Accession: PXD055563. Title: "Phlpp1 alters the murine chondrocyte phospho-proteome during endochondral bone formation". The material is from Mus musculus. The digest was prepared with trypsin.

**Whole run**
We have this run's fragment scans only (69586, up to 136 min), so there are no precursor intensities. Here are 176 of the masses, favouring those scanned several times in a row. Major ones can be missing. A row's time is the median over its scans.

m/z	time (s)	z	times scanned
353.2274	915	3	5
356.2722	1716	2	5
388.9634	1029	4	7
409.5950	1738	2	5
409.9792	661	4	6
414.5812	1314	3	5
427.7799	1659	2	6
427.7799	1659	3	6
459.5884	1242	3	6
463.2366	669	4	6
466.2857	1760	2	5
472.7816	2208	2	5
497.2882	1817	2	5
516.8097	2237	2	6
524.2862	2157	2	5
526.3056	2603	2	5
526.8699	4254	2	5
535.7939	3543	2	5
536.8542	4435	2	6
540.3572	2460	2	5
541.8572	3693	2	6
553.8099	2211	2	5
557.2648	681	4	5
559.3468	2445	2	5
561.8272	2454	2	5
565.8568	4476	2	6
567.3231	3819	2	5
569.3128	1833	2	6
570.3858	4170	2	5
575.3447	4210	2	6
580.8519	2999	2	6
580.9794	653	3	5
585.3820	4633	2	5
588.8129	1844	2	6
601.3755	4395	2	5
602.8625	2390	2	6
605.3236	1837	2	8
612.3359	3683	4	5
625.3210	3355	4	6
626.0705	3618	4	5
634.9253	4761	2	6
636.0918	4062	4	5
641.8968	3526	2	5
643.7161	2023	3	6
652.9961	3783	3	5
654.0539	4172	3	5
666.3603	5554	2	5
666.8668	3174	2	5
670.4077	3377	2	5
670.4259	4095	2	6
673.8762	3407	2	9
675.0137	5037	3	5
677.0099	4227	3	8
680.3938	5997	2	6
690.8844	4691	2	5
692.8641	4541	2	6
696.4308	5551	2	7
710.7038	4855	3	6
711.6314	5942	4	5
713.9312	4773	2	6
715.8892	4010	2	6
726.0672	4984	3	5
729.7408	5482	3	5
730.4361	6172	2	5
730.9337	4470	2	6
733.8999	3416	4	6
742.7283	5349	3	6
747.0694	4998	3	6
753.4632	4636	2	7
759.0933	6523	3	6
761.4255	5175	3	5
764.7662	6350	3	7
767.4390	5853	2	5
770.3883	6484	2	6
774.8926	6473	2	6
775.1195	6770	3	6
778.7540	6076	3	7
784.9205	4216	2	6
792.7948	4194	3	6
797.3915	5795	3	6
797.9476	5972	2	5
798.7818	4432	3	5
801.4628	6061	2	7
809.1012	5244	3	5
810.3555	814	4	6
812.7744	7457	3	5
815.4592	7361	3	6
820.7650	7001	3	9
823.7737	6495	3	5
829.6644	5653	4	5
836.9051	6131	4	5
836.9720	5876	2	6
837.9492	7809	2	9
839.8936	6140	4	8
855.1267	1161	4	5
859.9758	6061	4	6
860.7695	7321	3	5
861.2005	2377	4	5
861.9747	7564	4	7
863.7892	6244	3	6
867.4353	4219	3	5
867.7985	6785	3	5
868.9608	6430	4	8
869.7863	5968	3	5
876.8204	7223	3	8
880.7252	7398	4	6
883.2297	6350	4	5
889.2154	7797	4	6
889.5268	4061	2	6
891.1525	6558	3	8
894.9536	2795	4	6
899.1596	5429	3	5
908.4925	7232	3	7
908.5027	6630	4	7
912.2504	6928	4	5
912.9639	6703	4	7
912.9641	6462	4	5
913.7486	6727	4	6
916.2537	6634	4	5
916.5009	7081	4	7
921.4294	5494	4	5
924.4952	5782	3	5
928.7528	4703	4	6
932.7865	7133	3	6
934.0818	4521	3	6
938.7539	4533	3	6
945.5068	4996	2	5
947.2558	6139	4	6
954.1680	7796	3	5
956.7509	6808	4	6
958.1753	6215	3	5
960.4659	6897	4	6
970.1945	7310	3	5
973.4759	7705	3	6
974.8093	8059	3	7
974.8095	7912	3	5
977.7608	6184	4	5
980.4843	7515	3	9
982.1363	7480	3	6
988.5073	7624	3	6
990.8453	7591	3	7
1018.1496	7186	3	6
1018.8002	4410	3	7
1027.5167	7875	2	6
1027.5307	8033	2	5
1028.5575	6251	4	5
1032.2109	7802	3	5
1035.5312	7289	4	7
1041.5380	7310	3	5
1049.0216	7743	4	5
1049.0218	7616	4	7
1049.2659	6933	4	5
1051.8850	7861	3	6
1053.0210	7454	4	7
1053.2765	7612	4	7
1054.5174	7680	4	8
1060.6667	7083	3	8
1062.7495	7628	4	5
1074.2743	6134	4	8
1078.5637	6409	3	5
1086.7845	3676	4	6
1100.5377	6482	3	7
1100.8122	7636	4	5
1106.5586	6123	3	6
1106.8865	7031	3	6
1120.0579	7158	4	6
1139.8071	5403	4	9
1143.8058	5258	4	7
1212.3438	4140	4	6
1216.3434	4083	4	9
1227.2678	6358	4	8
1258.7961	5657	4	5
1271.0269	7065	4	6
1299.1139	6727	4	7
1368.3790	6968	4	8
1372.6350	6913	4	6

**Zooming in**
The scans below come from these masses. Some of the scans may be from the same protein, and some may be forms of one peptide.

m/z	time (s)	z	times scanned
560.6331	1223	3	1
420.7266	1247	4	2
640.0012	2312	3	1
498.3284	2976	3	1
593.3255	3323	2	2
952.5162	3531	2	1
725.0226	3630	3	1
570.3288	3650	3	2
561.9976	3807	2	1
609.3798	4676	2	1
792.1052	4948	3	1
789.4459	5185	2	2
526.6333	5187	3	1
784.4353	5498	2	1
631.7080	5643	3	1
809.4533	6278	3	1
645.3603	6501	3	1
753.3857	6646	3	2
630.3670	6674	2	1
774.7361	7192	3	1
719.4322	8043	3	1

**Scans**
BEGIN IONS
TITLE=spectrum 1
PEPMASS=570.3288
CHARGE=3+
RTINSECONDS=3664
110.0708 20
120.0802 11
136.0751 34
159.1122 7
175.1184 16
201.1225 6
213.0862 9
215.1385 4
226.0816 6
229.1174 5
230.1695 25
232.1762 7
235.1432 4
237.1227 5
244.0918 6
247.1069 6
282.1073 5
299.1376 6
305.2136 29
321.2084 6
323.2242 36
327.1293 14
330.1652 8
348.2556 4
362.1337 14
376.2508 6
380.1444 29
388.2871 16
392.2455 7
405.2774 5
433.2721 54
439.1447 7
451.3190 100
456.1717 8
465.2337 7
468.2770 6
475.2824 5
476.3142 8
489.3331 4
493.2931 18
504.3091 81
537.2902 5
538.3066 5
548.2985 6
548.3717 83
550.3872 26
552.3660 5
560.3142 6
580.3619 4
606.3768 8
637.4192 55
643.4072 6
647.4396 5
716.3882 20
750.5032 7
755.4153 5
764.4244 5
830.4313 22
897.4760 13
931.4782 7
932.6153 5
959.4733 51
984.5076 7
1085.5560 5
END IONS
Peak annotations:
ion	m/z
y(1)+ +K[+304.2071]	451.32
y(2)+ +V	550.39
y(3)+ +S	637.42
y(4)+ +I	750.50
b(1)+ +[+304.2071]-Q	433.27
b(2)+ +A	504.31
b(4)+ +PD	716.39
b(5)+ +N	830.43
b(6)+ +E	959.47
a(1)+	405.28
a(2)+	476.31
a(6)+	931.48
int IS	201.12
int PD	213.09
int NE-H2O	226.08
int NE	244.09
int PDN	327.13
int EIS	330.17
int PDNE	456.17
cleaved tag	305.21
ID: [+304.2071]-QAPDNEISVK[+304.2071]
Assignment confidence: near certain, 99%

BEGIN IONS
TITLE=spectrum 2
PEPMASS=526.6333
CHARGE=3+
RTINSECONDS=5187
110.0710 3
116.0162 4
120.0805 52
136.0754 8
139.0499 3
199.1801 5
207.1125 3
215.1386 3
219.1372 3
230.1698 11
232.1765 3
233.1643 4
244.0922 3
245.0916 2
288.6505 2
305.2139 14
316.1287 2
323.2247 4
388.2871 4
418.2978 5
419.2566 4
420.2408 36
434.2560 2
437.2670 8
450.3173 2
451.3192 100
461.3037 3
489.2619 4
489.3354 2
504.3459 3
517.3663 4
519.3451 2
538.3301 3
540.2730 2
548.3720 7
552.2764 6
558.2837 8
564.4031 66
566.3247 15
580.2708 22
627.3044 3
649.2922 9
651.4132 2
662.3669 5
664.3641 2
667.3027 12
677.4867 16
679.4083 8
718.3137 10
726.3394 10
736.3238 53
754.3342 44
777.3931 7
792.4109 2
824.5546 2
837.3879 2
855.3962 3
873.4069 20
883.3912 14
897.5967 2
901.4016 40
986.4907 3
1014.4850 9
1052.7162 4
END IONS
Peak annotations:
ion	m/z
y(1)+ +K[+304.2071]	451.32
y(2)+ +I	564.40
y(3)+ +L	677.49
y(4)+ +F	824.55
b(1)+ +[+304.2071]-N[+0.9840]	420.24
b(2)+ +C[+57.0215]	580.27
b(3)+ +S	667.30
b(4)+ +S	754.33
b(5)+ +F	901.40
b(6)+ +L	1014.49
b(3)-H2O+	649.29
b(4)-H2O+	736.32
b(5)-H2O+	883.39
a(2)+	552.28
a(4)+	726.34
a(5)+	873.41
a(6)+	986.49
imm F	120.08
cleaved tag	305.21
ID: [+304.2071]-N[+0.9840]C[+57.0215]SSFLIK[+304.2071]
Assignment confidence: near certain, 99%

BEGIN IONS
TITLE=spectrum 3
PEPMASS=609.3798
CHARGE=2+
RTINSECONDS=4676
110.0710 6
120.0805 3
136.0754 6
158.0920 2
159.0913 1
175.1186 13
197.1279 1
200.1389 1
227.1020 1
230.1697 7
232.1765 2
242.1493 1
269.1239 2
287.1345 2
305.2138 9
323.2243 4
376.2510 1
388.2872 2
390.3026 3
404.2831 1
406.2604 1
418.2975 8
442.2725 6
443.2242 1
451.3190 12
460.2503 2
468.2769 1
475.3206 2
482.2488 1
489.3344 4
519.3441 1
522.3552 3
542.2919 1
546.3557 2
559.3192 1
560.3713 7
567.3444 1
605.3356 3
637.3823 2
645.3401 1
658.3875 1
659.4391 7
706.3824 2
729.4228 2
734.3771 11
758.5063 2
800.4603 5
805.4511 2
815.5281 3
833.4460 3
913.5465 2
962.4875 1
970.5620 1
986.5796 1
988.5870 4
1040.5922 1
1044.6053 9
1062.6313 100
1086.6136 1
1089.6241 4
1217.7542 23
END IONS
Peak annotations:
ion	m/z
y(1)+ +R	175.12
y(4)+ +GVE	460.25
y(5)+ +V	559.32
y(6)+ +V	658.39
y(7)+ +A	729.42
y(8)+ +A	800.46
b(1)+ +[+304.2071]-L	418.30
b(2)+ +A	489.33
b(3)+ +A	560.37
b(4)+ +V	659.44
b(5)+ +V	758.51
b(6)+ +G	815.53
y(1)-NH3+	158.09
y(2)-NH3+	287.13
y(4)-NH3+	443.22
y(5)-NH3+	542.29
a(1)+	390.30
precursor+	1217.75
int AAV	242.15
cleaved tag	305.21
ID: [+304.2071]-LAAVVGVER
Assignment confidence: near certain, 99%

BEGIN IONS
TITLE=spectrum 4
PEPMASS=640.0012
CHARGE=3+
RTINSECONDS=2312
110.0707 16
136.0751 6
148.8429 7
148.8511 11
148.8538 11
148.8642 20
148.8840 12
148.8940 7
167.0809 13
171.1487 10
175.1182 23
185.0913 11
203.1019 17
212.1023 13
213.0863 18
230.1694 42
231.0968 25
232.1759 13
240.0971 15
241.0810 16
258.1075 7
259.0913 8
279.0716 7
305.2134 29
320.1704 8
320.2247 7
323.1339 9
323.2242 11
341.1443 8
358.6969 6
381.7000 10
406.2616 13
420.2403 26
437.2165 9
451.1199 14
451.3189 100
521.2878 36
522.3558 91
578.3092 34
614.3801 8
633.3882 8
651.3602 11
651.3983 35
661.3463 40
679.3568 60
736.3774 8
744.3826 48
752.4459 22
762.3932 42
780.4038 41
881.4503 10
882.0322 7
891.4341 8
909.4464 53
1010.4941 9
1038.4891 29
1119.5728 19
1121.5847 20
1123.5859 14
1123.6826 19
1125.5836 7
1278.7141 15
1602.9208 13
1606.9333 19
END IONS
Peak annotations:
ion	m/z
y(1)+ +K[+304.2071]	451.32
y(2)+ +A	522.36
y(3)+ +E	651.40
y(4)+ +T	752.45
b(1)+ +[+304.2071]-T	406.26
b(2)+ +N[+0.9840]	521.29
b(3)+ +G	578.31
b(4)+ +T	679.36
b(5)+ +T	780.40
b(6)+ +E	909.45
b(7)+ +E	1038.49
y(3)-H2O+	633.39
b(4)-H2O+	661.35
b(5)-H2O+	762.39
b(6)-H2O+	891.43
a(4)+	651.36
a(6)+	881.45
a(7)+	1010.49
int TT-H2O	185.09
int TT	203.10
int TE-H2O	213.09
int TE	231.10
int EQ-H2O	240.10
int EE-H2O	241.08
int EQ	258.11
int EE	259.09
cleaved tag	305.21
ID: [+304.2071]-TN[+0.9840]GTTEEQTEAK[+304.2071]
Assignment confidence: near certain, 99%

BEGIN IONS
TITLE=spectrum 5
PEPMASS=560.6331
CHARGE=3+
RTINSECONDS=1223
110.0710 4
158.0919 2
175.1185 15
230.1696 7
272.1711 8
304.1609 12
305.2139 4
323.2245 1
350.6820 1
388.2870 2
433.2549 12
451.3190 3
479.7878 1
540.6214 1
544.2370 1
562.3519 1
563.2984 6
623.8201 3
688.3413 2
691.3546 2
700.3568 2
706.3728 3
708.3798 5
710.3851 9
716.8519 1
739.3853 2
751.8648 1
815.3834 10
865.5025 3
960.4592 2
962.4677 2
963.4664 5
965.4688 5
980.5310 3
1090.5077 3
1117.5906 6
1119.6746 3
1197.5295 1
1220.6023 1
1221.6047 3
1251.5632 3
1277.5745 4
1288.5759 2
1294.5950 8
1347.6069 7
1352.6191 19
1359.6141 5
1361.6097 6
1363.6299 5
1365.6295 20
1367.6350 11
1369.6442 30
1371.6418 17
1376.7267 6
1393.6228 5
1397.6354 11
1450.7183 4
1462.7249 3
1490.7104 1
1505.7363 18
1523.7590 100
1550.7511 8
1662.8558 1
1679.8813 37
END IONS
Peak annotations:
ion	m/z
y(1)+ +R	175.12
y(2)+ +E	304.16
y(4)+ +K[+304.2071]E	865.50
y(4)++	433.25
y(5)+ +D	980.53
y(6)+ +H	1117.59
y(7)++ +E	623.82
b(2)+ +[+304.2071]-EE	563.30
b(3)+ +H	700.36
b(3)++	350.68
b(4)+ +D	815.38
b(6)+ +K[+304.2071]E	1376.73
y(1)-NH3+	158.09
precursor+	1679.88
imm H	110.07
cleaved tag	305.21
ID: [+304.2071]-EEHDK[+304.2071]EER
Assignment confidence: near certain, 99%

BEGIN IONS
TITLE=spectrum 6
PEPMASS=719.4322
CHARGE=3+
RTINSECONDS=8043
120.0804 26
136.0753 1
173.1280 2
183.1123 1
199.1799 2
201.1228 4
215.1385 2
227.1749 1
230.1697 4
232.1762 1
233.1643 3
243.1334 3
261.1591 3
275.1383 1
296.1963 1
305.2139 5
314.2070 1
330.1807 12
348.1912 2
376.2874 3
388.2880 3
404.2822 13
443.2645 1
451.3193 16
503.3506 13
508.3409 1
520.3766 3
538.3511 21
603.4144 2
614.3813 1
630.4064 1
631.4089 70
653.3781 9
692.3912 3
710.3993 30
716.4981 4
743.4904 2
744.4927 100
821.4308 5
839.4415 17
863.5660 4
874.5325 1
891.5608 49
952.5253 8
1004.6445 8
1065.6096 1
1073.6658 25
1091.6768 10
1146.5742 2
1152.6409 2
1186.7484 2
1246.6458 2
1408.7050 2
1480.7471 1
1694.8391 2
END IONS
Peak annotations:
ion	m/z
y(1)+ +K[+304.2071]	451.32
y(2)+ +S	538.35
y(3)+ +D	653.38
y(4)+ +G	710.40
y(5)+ +E	839.44
y(6)+ +L	952.53
y(7)+ +L	1065.61
y(8)+ +S	1152.64
b(1)+ +[+304.2071]-V	404.28
b(2)+ +V	503.35
b(3)+ +Q	631.41
b(4)+ +L	744.49
b(5)+ +F	891.56
b(6)+ +I	1004.64
b(7)+ +S	1091.68
y(4)-H2O+	692.39
y(5)-H2O+	821.43
b(3)-NH3+	614.38
b(5)-NH3+	874.53
b(7)-H2O+	1073.67
b(8)-H2O+	1186.75
a(1)+	376.29
a(3)+	603.41
a(4)+	716.50
a(5)+	863.57
int IS-CO	173.13
int IS-H2O	183.11
int LL-CO	199.18
int IS	201.12
int LE-CO	215.14
int LL	227.17
int LF-CO	233.16
int LE	243.13
int LF	261.16
int ISL-H2O	296.20
int ISL	314.21
int FIS-H2O	330.18
int FIS	348.19
imm F	120.08
cleaved tag	305.21
ID: [+304.2071]-VVQLFISLLEGDSK[+304.2071]
Assignment confidence: near certain, 99%

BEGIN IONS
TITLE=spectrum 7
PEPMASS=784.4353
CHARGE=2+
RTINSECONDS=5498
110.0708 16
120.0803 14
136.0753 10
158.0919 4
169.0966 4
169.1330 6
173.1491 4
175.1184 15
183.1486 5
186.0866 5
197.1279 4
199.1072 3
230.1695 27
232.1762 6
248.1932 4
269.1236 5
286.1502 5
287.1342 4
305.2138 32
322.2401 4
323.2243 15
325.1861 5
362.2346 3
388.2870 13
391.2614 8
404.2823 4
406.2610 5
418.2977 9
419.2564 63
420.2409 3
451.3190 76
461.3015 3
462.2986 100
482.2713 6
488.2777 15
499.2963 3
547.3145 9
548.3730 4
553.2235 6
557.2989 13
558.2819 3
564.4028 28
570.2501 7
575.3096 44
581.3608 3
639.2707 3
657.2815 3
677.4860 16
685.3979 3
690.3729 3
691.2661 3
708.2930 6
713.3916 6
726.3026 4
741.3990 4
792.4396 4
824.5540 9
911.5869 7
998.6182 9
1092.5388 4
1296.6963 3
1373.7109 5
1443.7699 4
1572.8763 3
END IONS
Relative to scan 2, this peptide measures about 10.02 Da lighter. The peaks in common include that scan's y(1)+, y(2)+, y(3)+ and y(4)+. Moved by the same mass: scan 2's b(2)+ to 570.25, b(3)+ to 657.28.
Peak annotations:
ion	m/z
y(1)+ +K[+304.2071]	451.32
y(2)+ +I	564.40
y(3)+ +L	677.49
y(4)+ +F	824.55
y(5)+ +S	911.59
y(6)+ +S	998.62
y(7)++ +C[+47.9847]	575.31
b(1)+ +[+304.2071]-N	419.26
b(2)+ +C[+47.9847]	570.25
b(3)+ +S	657.28
b(2)-NH3+	553.22
b(3)-H2O+	639.27
b(4)-H2O+	726.30
a(1)+	391.26
imm F	120.08
cleaved tag	305.21
ID: [+304.2071]-NC[+47.9847]SSFLIK[+304.2071]
Assignment confidence: very likely, 90%

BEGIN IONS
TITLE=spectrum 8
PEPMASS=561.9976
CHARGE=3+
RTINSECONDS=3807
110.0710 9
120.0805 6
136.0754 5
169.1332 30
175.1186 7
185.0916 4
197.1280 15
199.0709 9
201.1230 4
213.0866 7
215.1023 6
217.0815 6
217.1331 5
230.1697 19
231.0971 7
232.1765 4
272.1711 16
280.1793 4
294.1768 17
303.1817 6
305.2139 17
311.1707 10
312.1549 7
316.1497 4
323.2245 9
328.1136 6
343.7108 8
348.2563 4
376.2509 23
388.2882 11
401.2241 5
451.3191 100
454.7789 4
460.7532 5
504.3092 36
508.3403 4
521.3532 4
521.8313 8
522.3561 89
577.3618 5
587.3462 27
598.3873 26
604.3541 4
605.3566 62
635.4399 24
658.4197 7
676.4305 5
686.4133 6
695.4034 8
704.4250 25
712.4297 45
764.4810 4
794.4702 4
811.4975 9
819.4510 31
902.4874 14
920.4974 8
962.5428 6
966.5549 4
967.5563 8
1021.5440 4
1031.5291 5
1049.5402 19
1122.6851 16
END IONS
Peak annotations:
ion	m/z
y(1)+ +K[+304.2071]	451.32
y(2)+ +A	522.36
y(3)+ +I	635.44
y(4)+ +E	764.48
b(1)+ +[+304.2071]-A	376.25
b(2)+ +Q	504.31
b(3)+ +T	605.36
b(4)+ +V	704.43
b(5)+ +D	819.45
b(6)+ +T	920.50
b(7)+ +E	1049.54
y(6)-H2O+	962.54
b(3)-H2O+	587.35
b(4)-H2O+	686.41
b(6)-H2O+	902.49
b(7)-H2O+	1031.53
a(1)+	348.26
a(3)+	577.36
a(4)+	676.43
a(7)+	1021.54
int DT-H2O	199.07
int TV	201.12
int TE-H2O	213.09
int VD	215.10
int DT	217.08
int TE	231.10
int TVD	316.15
cleaved tag	305.21
ID: [+304.2071]-AQTVDTEIAK[+304.2071]
Assignment confidence: near certain, 99%

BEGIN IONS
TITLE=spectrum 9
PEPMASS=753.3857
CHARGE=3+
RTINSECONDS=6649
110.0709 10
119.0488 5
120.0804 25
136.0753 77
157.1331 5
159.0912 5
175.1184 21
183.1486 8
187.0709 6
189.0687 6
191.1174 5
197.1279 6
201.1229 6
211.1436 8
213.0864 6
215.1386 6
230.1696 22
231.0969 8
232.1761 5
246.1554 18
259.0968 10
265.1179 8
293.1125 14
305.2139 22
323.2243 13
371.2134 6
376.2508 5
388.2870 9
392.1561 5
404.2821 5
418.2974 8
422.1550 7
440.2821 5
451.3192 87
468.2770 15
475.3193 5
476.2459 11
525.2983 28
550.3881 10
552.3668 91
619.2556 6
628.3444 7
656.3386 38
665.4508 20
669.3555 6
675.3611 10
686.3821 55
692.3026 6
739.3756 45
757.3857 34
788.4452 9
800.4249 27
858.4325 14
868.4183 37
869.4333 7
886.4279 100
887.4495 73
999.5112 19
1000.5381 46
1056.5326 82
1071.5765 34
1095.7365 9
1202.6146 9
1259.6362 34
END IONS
Peak annotations:
ion	m/z
y(1)+ +R	175.12
y(2)+ +A	246.16
y(4)+ +TE	476.25
y(6)+ +PL	686.38
y(7)+ +N	800.42
y(8)+ +S	887.45
y(9)+ +L	1000.54
y(10)+ +A	1071.58
y(11)+ +M	1202.61
y(12)+ +G	1259.64
b(1)+ +[+304.2071]-Y	468.28
b(2)+ +G	525.30
b(3)+ +M	656.34
b(4)+ +T	757.39
b(5)+ +E	886.43
b(6)+ +I	999.51
b(7)+ +G	1056.53
y(6)-NH3+	669.36
y(16)-H2O++	858.43
b(4)-H2O+	739.38
b(5)-H2O+	868.42
a(1)+	440.28
a(3)+	628.34
int PL-CO	183.15
int GM	189.07
int LT-H2O	197.13
int LS	201.12
int PL	211.14
int TE-H2O	213.09
int LT	215.14
int TE	231.10
imm Y	136.08
cleaved tag	305.21
ID: [+304.2071]-YGMTEIGMALSNPLTEAR
Assignment confidence: near certain, 99%

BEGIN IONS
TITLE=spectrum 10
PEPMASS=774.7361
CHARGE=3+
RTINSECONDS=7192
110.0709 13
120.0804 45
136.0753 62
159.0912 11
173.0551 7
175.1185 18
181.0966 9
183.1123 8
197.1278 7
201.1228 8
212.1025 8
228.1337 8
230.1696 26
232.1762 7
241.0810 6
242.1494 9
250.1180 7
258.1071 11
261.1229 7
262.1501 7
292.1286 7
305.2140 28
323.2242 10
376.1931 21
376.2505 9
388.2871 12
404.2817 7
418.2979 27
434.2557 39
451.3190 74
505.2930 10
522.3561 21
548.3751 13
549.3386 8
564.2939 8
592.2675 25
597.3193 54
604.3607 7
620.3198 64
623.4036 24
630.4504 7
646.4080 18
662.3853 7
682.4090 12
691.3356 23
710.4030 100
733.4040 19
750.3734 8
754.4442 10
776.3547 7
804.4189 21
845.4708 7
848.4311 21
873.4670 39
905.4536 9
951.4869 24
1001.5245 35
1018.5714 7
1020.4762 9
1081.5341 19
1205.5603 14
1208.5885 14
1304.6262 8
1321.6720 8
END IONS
Peak annotations:
ion	m/z
y(1)+ +R	175.12
y(2)+ +S	262.15
y(3)+ +N	376.19
y(5)+ +TD	592.27
y(6)+ +V	691.34
y(7)+ +L	804.42
y(8)+ +F	951.49
y(10)+ +QE	1208.59
y(11)+ +L	1321.67
b(1)+ +[+304.2071]-E	434.26
b(2)+ +Y	597.32
b(3)+ +L	710.40
b(4)+ +Y	873.47
b(5)+ +Q	1001.52
a(3)+	682.41
a(4)+	845.47
int VT-H2O	183.11
int VT	201.12
int QL	242.15
int QE	258.11
int YQ	292.13
imm F	120.08
imm Y	136.08
cleaved tag	305.21
ID: [+304.2071]-EYLYQLQEFLVTDNSR
Assignment confidence: near certain, 99%

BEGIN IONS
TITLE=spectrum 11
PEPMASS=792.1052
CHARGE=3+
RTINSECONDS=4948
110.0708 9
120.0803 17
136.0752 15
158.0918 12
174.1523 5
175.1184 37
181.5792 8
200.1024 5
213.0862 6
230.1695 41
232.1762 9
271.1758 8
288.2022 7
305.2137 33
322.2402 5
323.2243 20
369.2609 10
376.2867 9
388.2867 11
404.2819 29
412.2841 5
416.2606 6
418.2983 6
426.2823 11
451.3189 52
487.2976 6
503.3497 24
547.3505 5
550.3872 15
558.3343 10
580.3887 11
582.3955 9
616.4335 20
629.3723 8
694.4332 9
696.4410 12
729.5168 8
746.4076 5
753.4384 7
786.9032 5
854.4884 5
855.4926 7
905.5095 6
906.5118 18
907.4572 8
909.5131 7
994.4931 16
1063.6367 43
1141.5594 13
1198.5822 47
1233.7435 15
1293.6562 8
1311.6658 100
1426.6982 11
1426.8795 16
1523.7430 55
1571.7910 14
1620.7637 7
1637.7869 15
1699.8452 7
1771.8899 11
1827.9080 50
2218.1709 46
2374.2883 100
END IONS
Peak annotations:
ion	m/z
y(1)+ +R	175.12
y(2)+ +L	288.20
y(3)+ +Q	416.26
y(4)+ +A	487.30
y(5)+ +A	558.33
y(6)+ +A	629.37
y(8)+ +DY	907.46
y(9)+ +S	994.49
y(10)+ +F	1141.56
y(11)+ +G	1198.58
y(12)+ +L	1311.67
y(13)+ +D	1426.70
y(14)+ +P	1523.74
y(15)+ +N	1637.79
b(1)++ +[+304.2071]-K[+304.2071]	369.26
b(2)++ +N	426.28
b(4)+ +PD	1063.64
b(6)+ +LG	1233.74
y(1)-NH3+	158.09
y(2)-NH3+	271.18
y(12)-H2O+	1293.66
y(15)-NH3+	1620.76
precursor+	2374.29
int AQ	200.10
int PD	213.09
imm F	120.08
imm Y	136.08
cleaved tag	305.21
ID: [+304.2071]-K[+304.2071]NPDLGFSDYAAAQLR
Assignment confidence: near certain, 99%

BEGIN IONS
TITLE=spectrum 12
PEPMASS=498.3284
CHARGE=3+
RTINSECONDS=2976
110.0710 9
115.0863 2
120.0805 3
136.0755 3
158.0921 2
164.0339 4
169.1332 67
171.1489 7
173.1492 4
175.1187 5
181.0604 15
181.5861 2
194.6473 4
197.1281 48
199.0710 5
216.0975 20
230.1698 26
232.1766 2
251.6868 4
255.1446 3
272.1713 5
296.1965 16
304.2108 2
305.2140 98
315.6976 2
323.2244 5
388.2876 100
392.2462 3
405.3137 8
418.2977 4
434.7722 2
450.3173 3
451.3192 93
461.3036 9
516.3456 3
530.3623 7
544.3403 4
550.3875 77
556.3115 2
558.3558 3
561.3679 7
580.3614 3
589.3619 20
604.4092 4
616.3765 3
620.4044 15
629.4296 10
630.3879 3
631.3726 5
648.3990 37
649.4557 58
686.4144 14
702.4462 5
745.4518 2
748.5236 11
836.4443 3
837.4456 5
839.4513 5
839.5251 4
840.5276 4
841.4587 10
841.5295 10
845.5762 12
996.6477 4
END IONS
Peak annotations:
ion	m/z
y(1)+ +K[+304.2071]	451.32
y(2)+ +V	550.39
y(3)+ +V	649.46
y(4)+ +V	748.52
y(5)+ +P	845.58
b(2)+ +SQ	216.10
b(3)+ +K[+304.2071]	648.40
b(4)+ +P	745.45
b(2)-NH3+	199.07
b(3)-H2O+	630.39
b(3)-NH3+	631.37
b(3)-H2O++	315.70
a(3)+	620.40
int PVV	296.20
int K[+304.2071]PV	629.43
cleaved tag	305.21
ID: SQK[+304.2071]PVVVK[+304.2071]
Assignment confidence: near certain, 99%

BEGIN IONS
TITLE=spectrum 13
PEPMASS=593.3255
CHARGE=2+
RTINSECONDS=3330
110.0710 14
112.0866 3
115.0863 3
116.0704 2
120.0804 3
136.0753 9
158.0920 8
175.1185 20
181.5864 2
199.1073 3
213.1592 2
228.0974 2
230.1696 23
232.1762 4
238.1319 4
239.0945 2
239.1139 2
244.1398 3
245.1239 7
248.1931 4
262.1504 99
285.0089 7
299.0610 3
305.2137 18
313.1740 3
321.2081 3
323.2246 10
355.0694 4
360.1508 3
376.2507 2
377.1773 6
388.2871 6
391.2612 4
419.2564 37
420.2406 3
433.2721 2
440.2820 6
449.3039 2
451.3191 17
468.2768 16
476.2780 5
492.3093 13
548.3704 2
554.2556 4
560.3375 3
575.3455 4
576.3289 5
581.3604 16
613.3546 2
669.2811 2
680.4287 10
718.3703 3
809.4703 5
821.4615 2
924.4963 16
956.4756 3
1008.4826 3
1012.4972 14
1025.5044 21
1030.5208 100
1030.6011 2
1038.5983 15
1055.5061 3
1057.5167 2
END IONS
Peak annotations:
ion	m/z
y(1)+ +R	175.12
y(2)+ +S	262.15
y(3)+ +D	377.18
y(6)+ +LVE	718.37
b(1)+ +[+304.2071]-Y	468.28
b(2)+ +L	581.36
b(3)+ +V	680.43
b(4)+ +E	809.47
b(5)+ +D	924.50
y(1)-NH3+	158.09
y(2)-H2O+	244.14
y(2)-NH3+	245.12
y(3)-NH3+	360.15
a(1)+	440.28
imm R-NH3	112.09
imm Y	136.08
cleaved tag	305.21
ID: [+304.2071]-YLVEDSR
Assignment confidence: near certain, 99%

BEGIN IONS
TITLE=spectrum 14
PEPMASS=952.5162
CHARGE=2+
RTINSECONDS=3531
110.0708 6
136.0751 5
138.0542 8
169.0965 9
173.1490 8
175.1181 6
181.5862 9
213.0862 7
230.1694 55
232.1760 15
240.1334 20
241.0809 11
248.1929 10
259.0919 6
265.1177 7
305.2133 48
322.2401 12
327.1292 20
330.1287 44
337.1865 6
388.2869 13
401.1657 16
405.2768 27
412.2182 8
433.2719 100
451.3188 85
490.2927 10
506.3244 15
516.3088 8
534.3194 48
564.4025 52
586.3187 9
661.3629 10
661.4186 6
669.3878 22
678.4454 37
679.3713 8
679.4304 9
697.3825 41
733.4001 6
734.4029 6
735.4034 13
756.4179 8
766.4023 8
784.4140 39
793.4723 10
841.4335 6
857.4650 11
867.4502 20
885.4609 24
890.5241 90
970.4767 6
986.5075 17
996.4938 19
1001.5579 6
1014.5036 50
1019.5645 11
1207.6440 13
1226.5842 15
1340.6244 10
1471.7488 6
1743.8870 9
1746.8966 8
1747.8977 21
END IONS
Peak annotations:
ion	m/z
y(1)+ +K[+304.2071]	451.32
y(2)+ +L	564.40
y(3)+ +N	678.45
y(4)+ +N[+0.9840]	793.47
y(5)+ +P	890.52
y(6)+ +E	1019.56
y(8)+ +ST	1207.64
y(10)+ +TY	1471.75
b(1)+ +[+304.2071]-Q	433.27
b(2)+ +T	534.32
b(3)+ +Y	697.38
b(4)+ +S	784.41
b(5)+ +T	885.46
b(6)+ +E	1014.50
b(8)+ +PN[+0.9840]	1226.58
b(9)+ +N	1340.62
y(3)-NH3+	661.42
y(6)-H2O+	1001.56
b(2)-H2O+	516.31
b(3)-H2O+	679.37
b(4)-H2O+	766.40
b(5)-H2O+	867.45
b(6)-H2O+	996.49
a(1)+	405.28
a(2)+	506.32
a(3)+	669.39
a(4)+	756.42
a(5)+	857.47
a(6)+	986.51
int PN[+0.9840]	213.09
int TY	265.12
int PN[+0.9840]N	327.13
imm Y	136.08
cleaved tag	305.21
ID: [+304.2071]-QTYSTEPN[+0.9840]NLK[+304.2071]
Assignment confidence: near certain, 99%

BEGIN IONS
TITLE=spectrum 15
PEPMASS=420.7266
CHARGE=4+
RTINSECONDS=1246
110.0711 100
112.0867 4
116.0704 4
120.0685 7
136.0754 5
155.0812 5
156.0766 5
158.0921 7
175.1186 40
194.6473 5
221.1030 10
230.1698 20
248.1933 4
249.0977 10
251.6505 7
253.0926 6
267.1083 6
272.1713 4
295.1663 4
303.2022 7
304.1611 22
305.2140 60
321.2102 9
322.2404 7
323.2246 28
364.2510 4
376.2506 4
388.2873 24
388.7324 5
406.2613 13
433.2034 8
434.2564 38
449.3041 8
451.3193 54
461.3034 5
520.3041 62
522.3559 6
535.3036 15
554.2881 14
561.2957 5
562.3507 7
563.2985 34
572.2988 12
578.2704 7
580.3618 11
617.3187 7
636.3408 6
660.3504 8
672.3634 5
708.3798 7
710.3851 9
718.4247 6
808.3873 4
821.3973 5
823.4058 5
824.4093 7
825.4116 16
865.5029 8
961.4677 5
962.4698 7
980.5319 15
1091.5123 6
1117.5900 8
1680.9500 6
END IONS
Same neutral mass as scan 5, in a different charge state and at about the same time. Shared peaks include that scan's b(2)+, y(1)+, y(2)+, y(4)+, y(5)+ and y(6)+.
Peak annotations:
ion	m/z
y(1)+ +R	175.12
y(2)+ +E	304.16
y(3)+ +E	433.20
y(4)+ +K[+304.2071]	865.50
y(5)+ +D	980.53
y(6)+ +H	1117.59
b(1)+ +[+304.2071]-E	434.26
b(2)+ +E	563.30
y(1)-NH3+	158.09
a(1)+	406.26
a(2)+	535.30
a(3)+	672.36
imm H	110.07
imm R-NH3	112.09
cleaved tag	305.21
ID: [+304.2071]-EEHDK[+304.2071]EER
Assignment confidence: near certain, 99%

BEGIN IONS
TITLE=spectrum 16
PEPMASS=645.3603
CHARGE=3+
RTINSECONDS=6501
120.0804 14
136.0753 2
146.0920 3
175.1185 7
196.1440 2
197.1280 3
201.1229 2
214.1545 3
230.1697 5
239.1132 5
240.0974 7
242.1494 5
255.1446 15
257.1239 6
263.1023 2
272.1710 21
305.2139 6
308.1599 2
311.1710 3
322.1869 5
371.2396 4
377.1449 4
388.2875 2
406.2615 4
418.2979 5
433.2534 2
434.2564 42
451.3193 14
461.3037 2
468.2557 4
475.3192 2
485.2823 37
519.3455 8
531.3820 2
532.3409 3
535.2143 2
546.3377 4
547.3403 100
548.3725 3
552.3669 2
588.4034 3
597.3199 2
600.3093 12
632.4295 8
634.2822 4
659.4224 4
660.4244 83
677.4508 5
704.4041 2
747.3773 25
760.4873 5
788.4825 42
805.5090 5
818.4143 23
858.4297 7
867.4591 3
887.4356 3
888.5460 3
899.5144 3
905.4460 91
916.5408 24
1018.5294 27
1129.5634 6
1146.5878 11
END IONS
Peak annotations:
ion	m/z
y(1)+ +R	175.12
y(2)+ +P	272.17
y(3)+ +V	371.24
y(4)+ +N	485.28
y(5)+ +D	600.31
y(6)+ +F	747.38
y(7)+ +A	818.41
y(8)+ +S	905.45
y(9)+ +I	1018.53
y(10)+ +Q	1146.59
b(1)+ +[+304.2071]-E	434.26
b(2)+ +L	547.34
b(3)+ +L	660.42
b(4)+ +Q	788.48
b(5)+ +Q	916.54
y(2)-NH3+	255.14
y(4)-NH3+	468.26
y(8)-H2O+	887.44
y(10)-NH3+	1129.56
b(5)-NH3+	899.51
a(1)+	406.26
a(2)+	519.35
a(3)+	632.43
a(4)+	760.49
a(5)+	888.55
int VP	197.13
int IS	201.12
int LQ-CO	214.15
int LQ	242.15
int QQ	257.12
int FD	263.10
int NVP	311.17
int FDN	377.14
imm F	120.08
cleaved tag	305.21
ID: [+304.2071]-ELLQQISAFDNVPR
Assignment confidence: near certain, 99%

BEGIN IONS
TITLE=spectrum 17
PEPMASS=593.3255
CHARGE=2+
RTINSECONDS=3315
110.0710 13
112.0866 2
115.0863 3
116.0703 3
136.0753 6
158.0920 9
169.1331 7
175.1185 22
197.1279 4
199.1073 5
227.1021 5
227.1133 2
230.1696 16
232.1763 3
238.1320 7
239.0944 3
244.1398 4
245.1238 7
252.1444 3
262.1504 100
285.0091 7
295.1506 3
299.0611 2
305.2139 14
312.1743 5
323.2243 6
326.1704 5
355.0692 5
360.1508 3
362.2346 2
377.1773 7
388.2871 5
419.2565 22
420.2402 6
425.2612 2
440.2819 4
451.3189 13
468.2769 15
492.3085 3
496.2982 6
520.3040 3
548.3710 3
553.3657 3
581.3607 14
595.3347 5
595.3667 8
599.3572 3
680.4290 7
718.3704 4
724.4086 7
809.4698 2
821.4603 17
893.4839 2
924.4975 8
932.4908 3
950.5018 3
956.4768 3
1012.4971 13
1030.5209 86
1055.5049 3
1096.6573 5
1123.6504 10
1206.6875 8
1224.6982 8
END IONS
The same precursor as scan 13 and at about the same time. Shared peaks include that scan's b(2)+, b(3)+, b(4)+, b(5)+, y(1)+, y(2)+, y(3)+ and y(6)+.
Peak annotations:
ion	m/z
y(1)+ +R	175.12
y(2)+ +S	262.15
y(3)+ +D	377.18
y(6)+ +LVE	718.37
b(1)+ +[+304.2071]-Y	468.28
b(2)+ +L	581.36
b(3)+ +V	680.43
b(4)+ +E	809.47
b(5)+ +D	924.50
y(1)-NH3+	158.09
y(2)-H2O+	244.14
y(2)-NH3+	245.12
y(3)-NH3+	360.15
a(1)+	440.28
a(2)+	553.37
imm R-NH3	112.09
imm Y	136.08
cleaved tag	305.21
ID: [+304.2071]-YLVEDSR
Assignment confidence: near certain, 99%

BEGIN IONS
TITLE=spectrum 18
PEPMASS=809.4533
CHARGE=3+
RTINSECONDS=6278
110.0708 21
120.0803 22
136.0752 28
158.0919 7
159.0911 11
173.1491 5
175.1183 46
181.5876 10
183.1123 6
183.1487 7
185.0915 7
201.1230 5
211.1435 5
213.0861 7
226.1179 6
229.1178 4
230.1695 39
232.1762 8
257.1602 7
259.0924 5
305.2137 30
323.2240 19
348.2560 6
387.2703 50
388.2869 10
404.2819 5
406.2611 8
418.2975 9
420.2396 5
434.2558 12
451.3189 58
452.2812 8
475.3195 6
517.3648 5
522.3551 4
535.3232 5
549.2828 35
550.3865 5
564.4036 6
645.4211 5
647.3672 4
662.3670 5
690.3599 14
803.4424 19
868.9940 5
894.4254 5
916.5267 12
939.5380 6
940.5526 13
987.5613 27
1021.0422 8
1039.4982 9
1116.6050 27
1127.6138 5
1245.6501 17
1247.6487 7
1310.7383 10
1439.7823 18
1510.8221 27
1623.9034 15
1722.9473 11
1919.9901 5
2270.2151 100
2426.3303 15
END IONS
Peak annotations:
ion	m/z
y(1)+ +R	175.12
y(3)+ +LV	387.27
y(6)+ +GMD	690.36
y(7)+ +L	803.44
y(8)+ +L	916.53
y(9)+ +A	987.56
y(10)+ +E	1116.61
y(11)+ +E	1245.65
y(14)++ +ISK[+304.2071]	939.54
b(1)+ +[+304.2071]-E	434.26
b(2)+ +D	549.28
b(3)+ +I	662.37
b(6)+ +SK[+304.2071]E	1310.74
b(7)+ +E	1439.78
b(8)+ +A	1510.82
b(9)+ +L	1623.90
b(10)++ +L	868.99
y(1)-NH3+	158.09
y(2)-NH3+	257.16
b(6)-NH3++	647.37
a(1)+	406.26
precursor+	2426.33
cleaved tag	305.21
ID: [+304.2071]-EDISK[+304.2071]EEALLGMDLVR
Assignment confidence: near certain, 99%

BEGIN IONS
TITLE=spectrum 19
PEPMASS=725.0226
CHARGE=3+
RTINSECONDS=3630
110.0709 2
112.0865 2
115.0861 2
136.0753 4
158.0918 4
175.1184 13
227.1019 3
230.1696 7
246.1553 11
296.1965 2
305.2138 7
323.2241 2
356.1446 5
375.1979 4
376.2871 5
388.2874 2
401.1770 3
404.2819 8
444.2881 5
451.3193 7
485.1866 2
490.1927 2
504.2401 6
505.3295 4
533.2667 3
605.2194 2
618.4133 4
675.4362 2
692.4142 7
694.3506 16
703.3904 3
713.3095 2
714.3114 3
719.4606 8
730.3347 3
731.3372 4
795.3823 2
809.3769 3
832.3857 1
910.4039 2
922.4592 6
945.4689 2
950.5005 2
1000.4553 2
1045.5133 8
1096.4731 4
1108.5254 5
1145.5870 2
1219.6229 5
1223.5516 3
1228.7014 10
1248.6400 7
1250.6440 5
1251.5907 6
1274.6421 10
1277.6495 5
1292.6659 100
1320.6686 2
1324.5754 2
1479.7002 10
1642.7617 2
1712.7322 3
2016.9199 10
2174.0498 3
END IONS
Peak annotations:
ion	m/z
y(1)+ +R	175.12
y(5)+	694.35
y(6)+ +D	809.38
y(7)+ +I	922.46
y(9)+ +AD	1108.53
y(10)+ +D	1223.55
y(14)+	1712.73
b(5)+	950.50
b(6)++ +D	533.27
b(8)+ +AD	1251.59
b(10)+ +ID	1479.70
b(11)+ +Y	1642.76
y(1)-NH3+	158.09
y(3)-NH3+	401.18
int PYND	490.19
int PYNDD	605.22
imm R-NH3	112.09
imm Y	136.08
cleaved tag	305.21
ID: [+304.2071]-RPYNDDADIDYINER
Assignment confidence: near certain, 99%
Apparently also in the isolation window: [+304.2071]-VTLTPEEEAR/2 at m/z 724.90, with y(2)+ 246.16, y(3)+ 375.20, y(4)+ 504.24, b(2)+ 505.33, b(3)+ 618.41, b(4)+ 719.46, y(6)+ 730.33, y(9)+ 1045.51

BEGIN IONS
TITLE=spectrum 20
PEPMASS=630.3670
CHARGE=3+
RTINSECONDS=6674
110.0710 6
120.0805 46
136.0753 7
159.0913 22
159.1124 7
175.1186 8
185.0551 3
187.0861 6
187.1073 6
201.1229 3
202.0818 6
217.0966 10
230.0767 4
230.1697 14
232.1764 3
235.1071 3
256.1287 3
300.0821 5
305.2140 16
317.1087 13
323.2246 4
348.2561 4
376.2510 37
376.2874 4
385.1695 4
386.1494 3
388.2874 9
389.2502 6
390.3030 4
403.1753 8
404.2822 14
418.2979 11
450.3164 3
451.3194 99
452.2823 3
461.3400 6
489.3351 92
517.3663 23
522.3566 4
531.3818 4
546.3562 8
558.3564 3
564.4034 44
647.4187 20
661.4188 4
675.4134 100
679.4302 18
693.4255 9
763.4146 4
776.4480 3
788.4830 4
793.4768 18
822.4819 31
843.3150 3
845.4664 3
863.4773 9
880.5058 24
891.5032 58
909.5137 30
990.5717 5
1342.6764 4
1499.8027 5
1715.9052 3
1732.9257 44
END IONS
Peak annotations:
ion	m/z
y(1)+ +K[+304.2071]	451.32
y(2)+ +L	564.40
y(3)+ +D	679.43
y(4)+ +N	793.48
y(5)+ +S	880.51
b(1)+ +[+304.2071]-A	376.25
b(2)+ +L	489.34
b(3)+ +W	675.41
b(4)+ +F	822.48
b(5)+ +S	909.51
y(3)-H2O+	661.42
y(4)-NH3+	776.45
y(5)-NH3+	863.48
b(5)-H2O+	891.50
b(6)-H2O+	990.57
a(1)+	348.26
a(2)+	461.34
a(3)+	647.42
int SV-CO	159.11
int SV	187.11
int SN	202.08
int FS-H2O	217.10
int ND	230.08
int FS	235.11
int SND	317.11
imm F	120.08
imm W	159.09
cleaved tag	305.21
ID: [+304.2071]-ALWFSVSNDLK[+304.2071] via the M+1 peak
Assignment confidence: near certain, 99%

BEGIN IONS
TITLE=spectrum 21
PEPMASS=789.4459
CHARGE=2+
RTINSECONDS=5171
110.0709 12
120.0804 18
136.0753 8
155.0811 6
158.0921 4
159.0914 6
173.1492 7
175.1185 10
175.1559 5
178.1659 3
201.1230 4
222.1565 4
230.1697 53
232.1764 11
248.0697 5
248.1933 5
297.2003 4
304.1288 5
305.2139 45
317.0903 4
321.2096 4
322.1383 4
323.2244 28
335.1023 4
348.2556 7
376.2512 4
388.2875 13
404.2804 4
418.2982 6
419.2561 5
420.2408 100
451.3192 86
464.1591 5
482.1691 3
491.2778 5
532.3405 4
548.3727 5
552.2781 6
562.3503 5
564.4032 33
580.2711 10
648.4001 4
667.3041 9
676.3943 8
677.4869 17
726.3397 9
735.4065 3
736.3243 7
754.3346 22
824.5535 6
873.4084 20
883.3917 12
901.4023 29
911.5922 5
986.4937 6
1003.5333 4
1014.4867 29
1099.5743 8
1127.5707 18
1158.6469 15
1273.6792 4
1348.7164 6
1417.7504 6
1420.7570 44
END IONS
Same neutral mass as scan 2, in a different charge state and at about the same time. The peaks in common include that scan's b(3)+, b(4)+, b(5)+, b(6)+, y(1)+, y(2)+, y(3)+ and y(4)+.
Peak annotations:
ion	m/z
y(1)+ +K[+304.2071]	451.32
y(2)+ +I	564.40
y(3)+ +L	677.49
y(4)+ +F	824.55
y(5)+ +S	911.59
y(7)+ +C[+57.0215]S	1158.65
b(1)+ +[+304.2071]-N[+0.9840]	420.24
b(2)+ +C[+57.0215]	580.27
b(3)+ +S	667.30
b(4)+ +S	754.33
b(5)+ +F	901.40
b(6)+ +L	1014.49
b(7)+ +I	1127.57
b(4)-H2O+	736.32
b(5)-H2O+	883.39
a(2)+	552.28
a(4)+	726.34
a(5)+	873.41
a(6)+	986.49
a(7)+	1099.57
int C[+57.0215]S	248.07
int SSF-H2O	304.13
int C[+57.0215]SS-H2O	317.09
int SSF	322.14
int C[+57.0215]SS	335.10
int C[+57.0215]SSF	482.17
imm F	120.08
cleaved tag	305.21
ID: [+304.2071]-N[+0.9840]C[+57.0215]SSFLIK[+304.2071]
Assignment confidence: near certain, 99%

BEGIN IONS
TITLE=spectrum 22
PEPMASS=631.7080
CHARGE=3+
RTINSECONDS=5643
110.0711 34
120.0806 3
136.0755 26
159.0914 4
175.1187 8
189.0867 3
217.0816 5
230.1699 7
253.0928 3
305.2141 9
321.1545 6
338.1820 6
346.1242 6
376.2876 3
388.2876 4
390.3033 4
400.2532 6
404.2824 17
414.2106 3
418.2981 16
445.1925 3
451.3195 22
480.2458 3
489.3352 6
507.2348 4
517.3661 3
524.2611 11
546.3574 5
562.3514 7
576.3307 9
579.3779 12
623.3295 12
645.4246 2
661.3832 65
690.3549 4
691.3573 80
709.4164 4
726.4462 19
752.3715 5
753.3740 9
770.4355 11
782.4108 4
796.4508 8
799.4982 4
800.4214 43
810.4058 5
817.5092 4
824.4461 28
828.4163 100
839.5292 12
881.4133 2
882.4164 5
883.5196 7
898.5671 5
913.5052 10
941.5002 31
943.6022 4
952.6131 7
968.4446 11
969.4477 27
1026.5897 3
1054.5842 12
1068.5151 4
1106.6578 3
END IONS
Peak annotations:
ion	m/z
y(1)+ +K[+304.2071]	451.32
y(2)+ +Q	579.38
y(3)+ +F	726.45
y(4)+ +L	839.53
y(5)+ +L	952.61
b(1)+ +[+304.2071]-V	404.28
b(3)+ +GD	576.33
b(4)+ +D	691.36
b(5)+ +H	828.42
b(6)+ +L	941.50
b(7)+ +L	1054.58
y(2)-NH3+	562.35
y(3)-NH3+	709.42
b(5)-H2O+	810.41
a(1)+	376.29
a(5)+	800.42
a(6)+	913.51
a(7)+	1026.59
int DH	253.09
imm H	110.07
imm F	120.08
cleaved tag	305.21
ID: [+304.2071]-VGDDHLLLFQK[+304.2071]
Assignment confidence: near certain, 99%

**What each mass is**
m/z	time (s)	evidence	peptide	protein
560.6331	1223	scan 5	[+304.2071]-EEHDK[+304.2071]EER	Epn1
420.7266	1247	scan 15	[+304.2071]-EEHDK[+304.2071]EER	Epn1
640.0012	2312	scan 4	[+304.2071]-TN[+0.9840]GTTEEQTEAK[+304.2071]	Lyar
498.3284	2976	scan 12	SQK[+304.2071]PVVVK[+304.2071]	Rpl28
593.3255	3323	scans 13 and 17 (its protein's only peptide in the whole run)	[+304.2071]-YLVEDSR	Alg11 (rests on one peptide)
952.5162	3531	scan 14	[+304.2071]-QTYSTEPN[+0.9840]NLK[+304.2071]	Rpl28
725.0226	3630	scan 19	[+304.2071]-RPYNDDADIDYINER	Syf2
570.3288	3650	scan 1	[+304.2071]-QAPDNEISVK[+304.2071]	Lyar
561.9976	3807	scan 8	[+304.2071]-AQTVDTEIAK[+304.2071]	Ppp4r1
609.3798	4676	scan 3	[+304.2071]-LAAVVGVER	Utp25
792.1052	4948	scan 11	[+304.2071]-K[+304.2071]NPDLGFSDYAAAQLR	Syf2
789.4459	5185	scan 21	[+304.2071]-N[+0.9840]C[+57.0215]SSFLIK[+304.2071]	Rpl28
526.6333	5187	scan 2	[+304.2071]-N[+0.9840]C[+57.0215]SSFLIK[+304.2071]	Rpl28
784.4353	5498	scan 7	[+304.2071]-NC[+47.9847]SSFLIK[+304.2071]	Rpl28
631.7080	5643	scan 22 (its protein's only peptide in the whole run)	[+304.2071]-VGDDHLLLFQK[+304.2071]	Klk10 (rests on one peptide)
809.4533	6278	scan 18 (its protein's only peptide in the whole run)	[+304.2071]-EDISK[+304.2071]EEALLGMDLVR	Scrn3 (rests on one peptide)
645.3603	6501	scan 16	[+304.2071]-ELLQQISAFDNVPR	Lyar
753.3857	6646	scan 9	[+304.2071]-YGMTEIGMALSNPLTEAR	Acsf3
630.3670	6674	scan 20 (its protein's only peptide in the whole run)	[+304.2071]-ALWFSVSNDLK[+304.2071] via the M+1 peak	Sbno1 (rests on one peptide)
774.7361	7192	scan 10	[+304.2071]-EYLYQLQEFLVTDNSR	Ppp4r1
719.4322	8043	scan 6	[+304.2071]-VVQLFISLLEGDSK[+304.2071]	Utp25

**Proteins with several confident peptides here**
- Scans 1, 4 and 16: 3 peptides of Cell growth-regulating nucleolar protein (Lyar, Q08288). These scans cover residues 96-109, 171-182 and 330-339 of its 388 residues.
- Scans 2, 7, 12, 14 and 21: 3 peptides of Large ribosomal subunit protein eL28 (Rpl28, P41105). These scans cover residues 12-19, 23-33 and 120-127 of its 137 residues.
- Scans 3 and 6: 2 peptides of U3 small nucleolar RNA-associated protein 25 homolog (Utp25, Q8BTT6). These scans cover residues 384-397 and 745-753 of its 772 residues.
- Scans 8 and 10: 2 peptides of Serine/threonine-protein phosphatase 4 regulatory subunit 1 (Ppp4r1, Q8K2V1). These scans cover residues 635-644 and 740-755 of its 951 residues.
- Scans 11 and 19: 2 peptides of Pre-mRNA-splicing factor SYF2 (Syf2, Q9D198). These scans cover residues 117-132 and 199-213 of its 242 residues.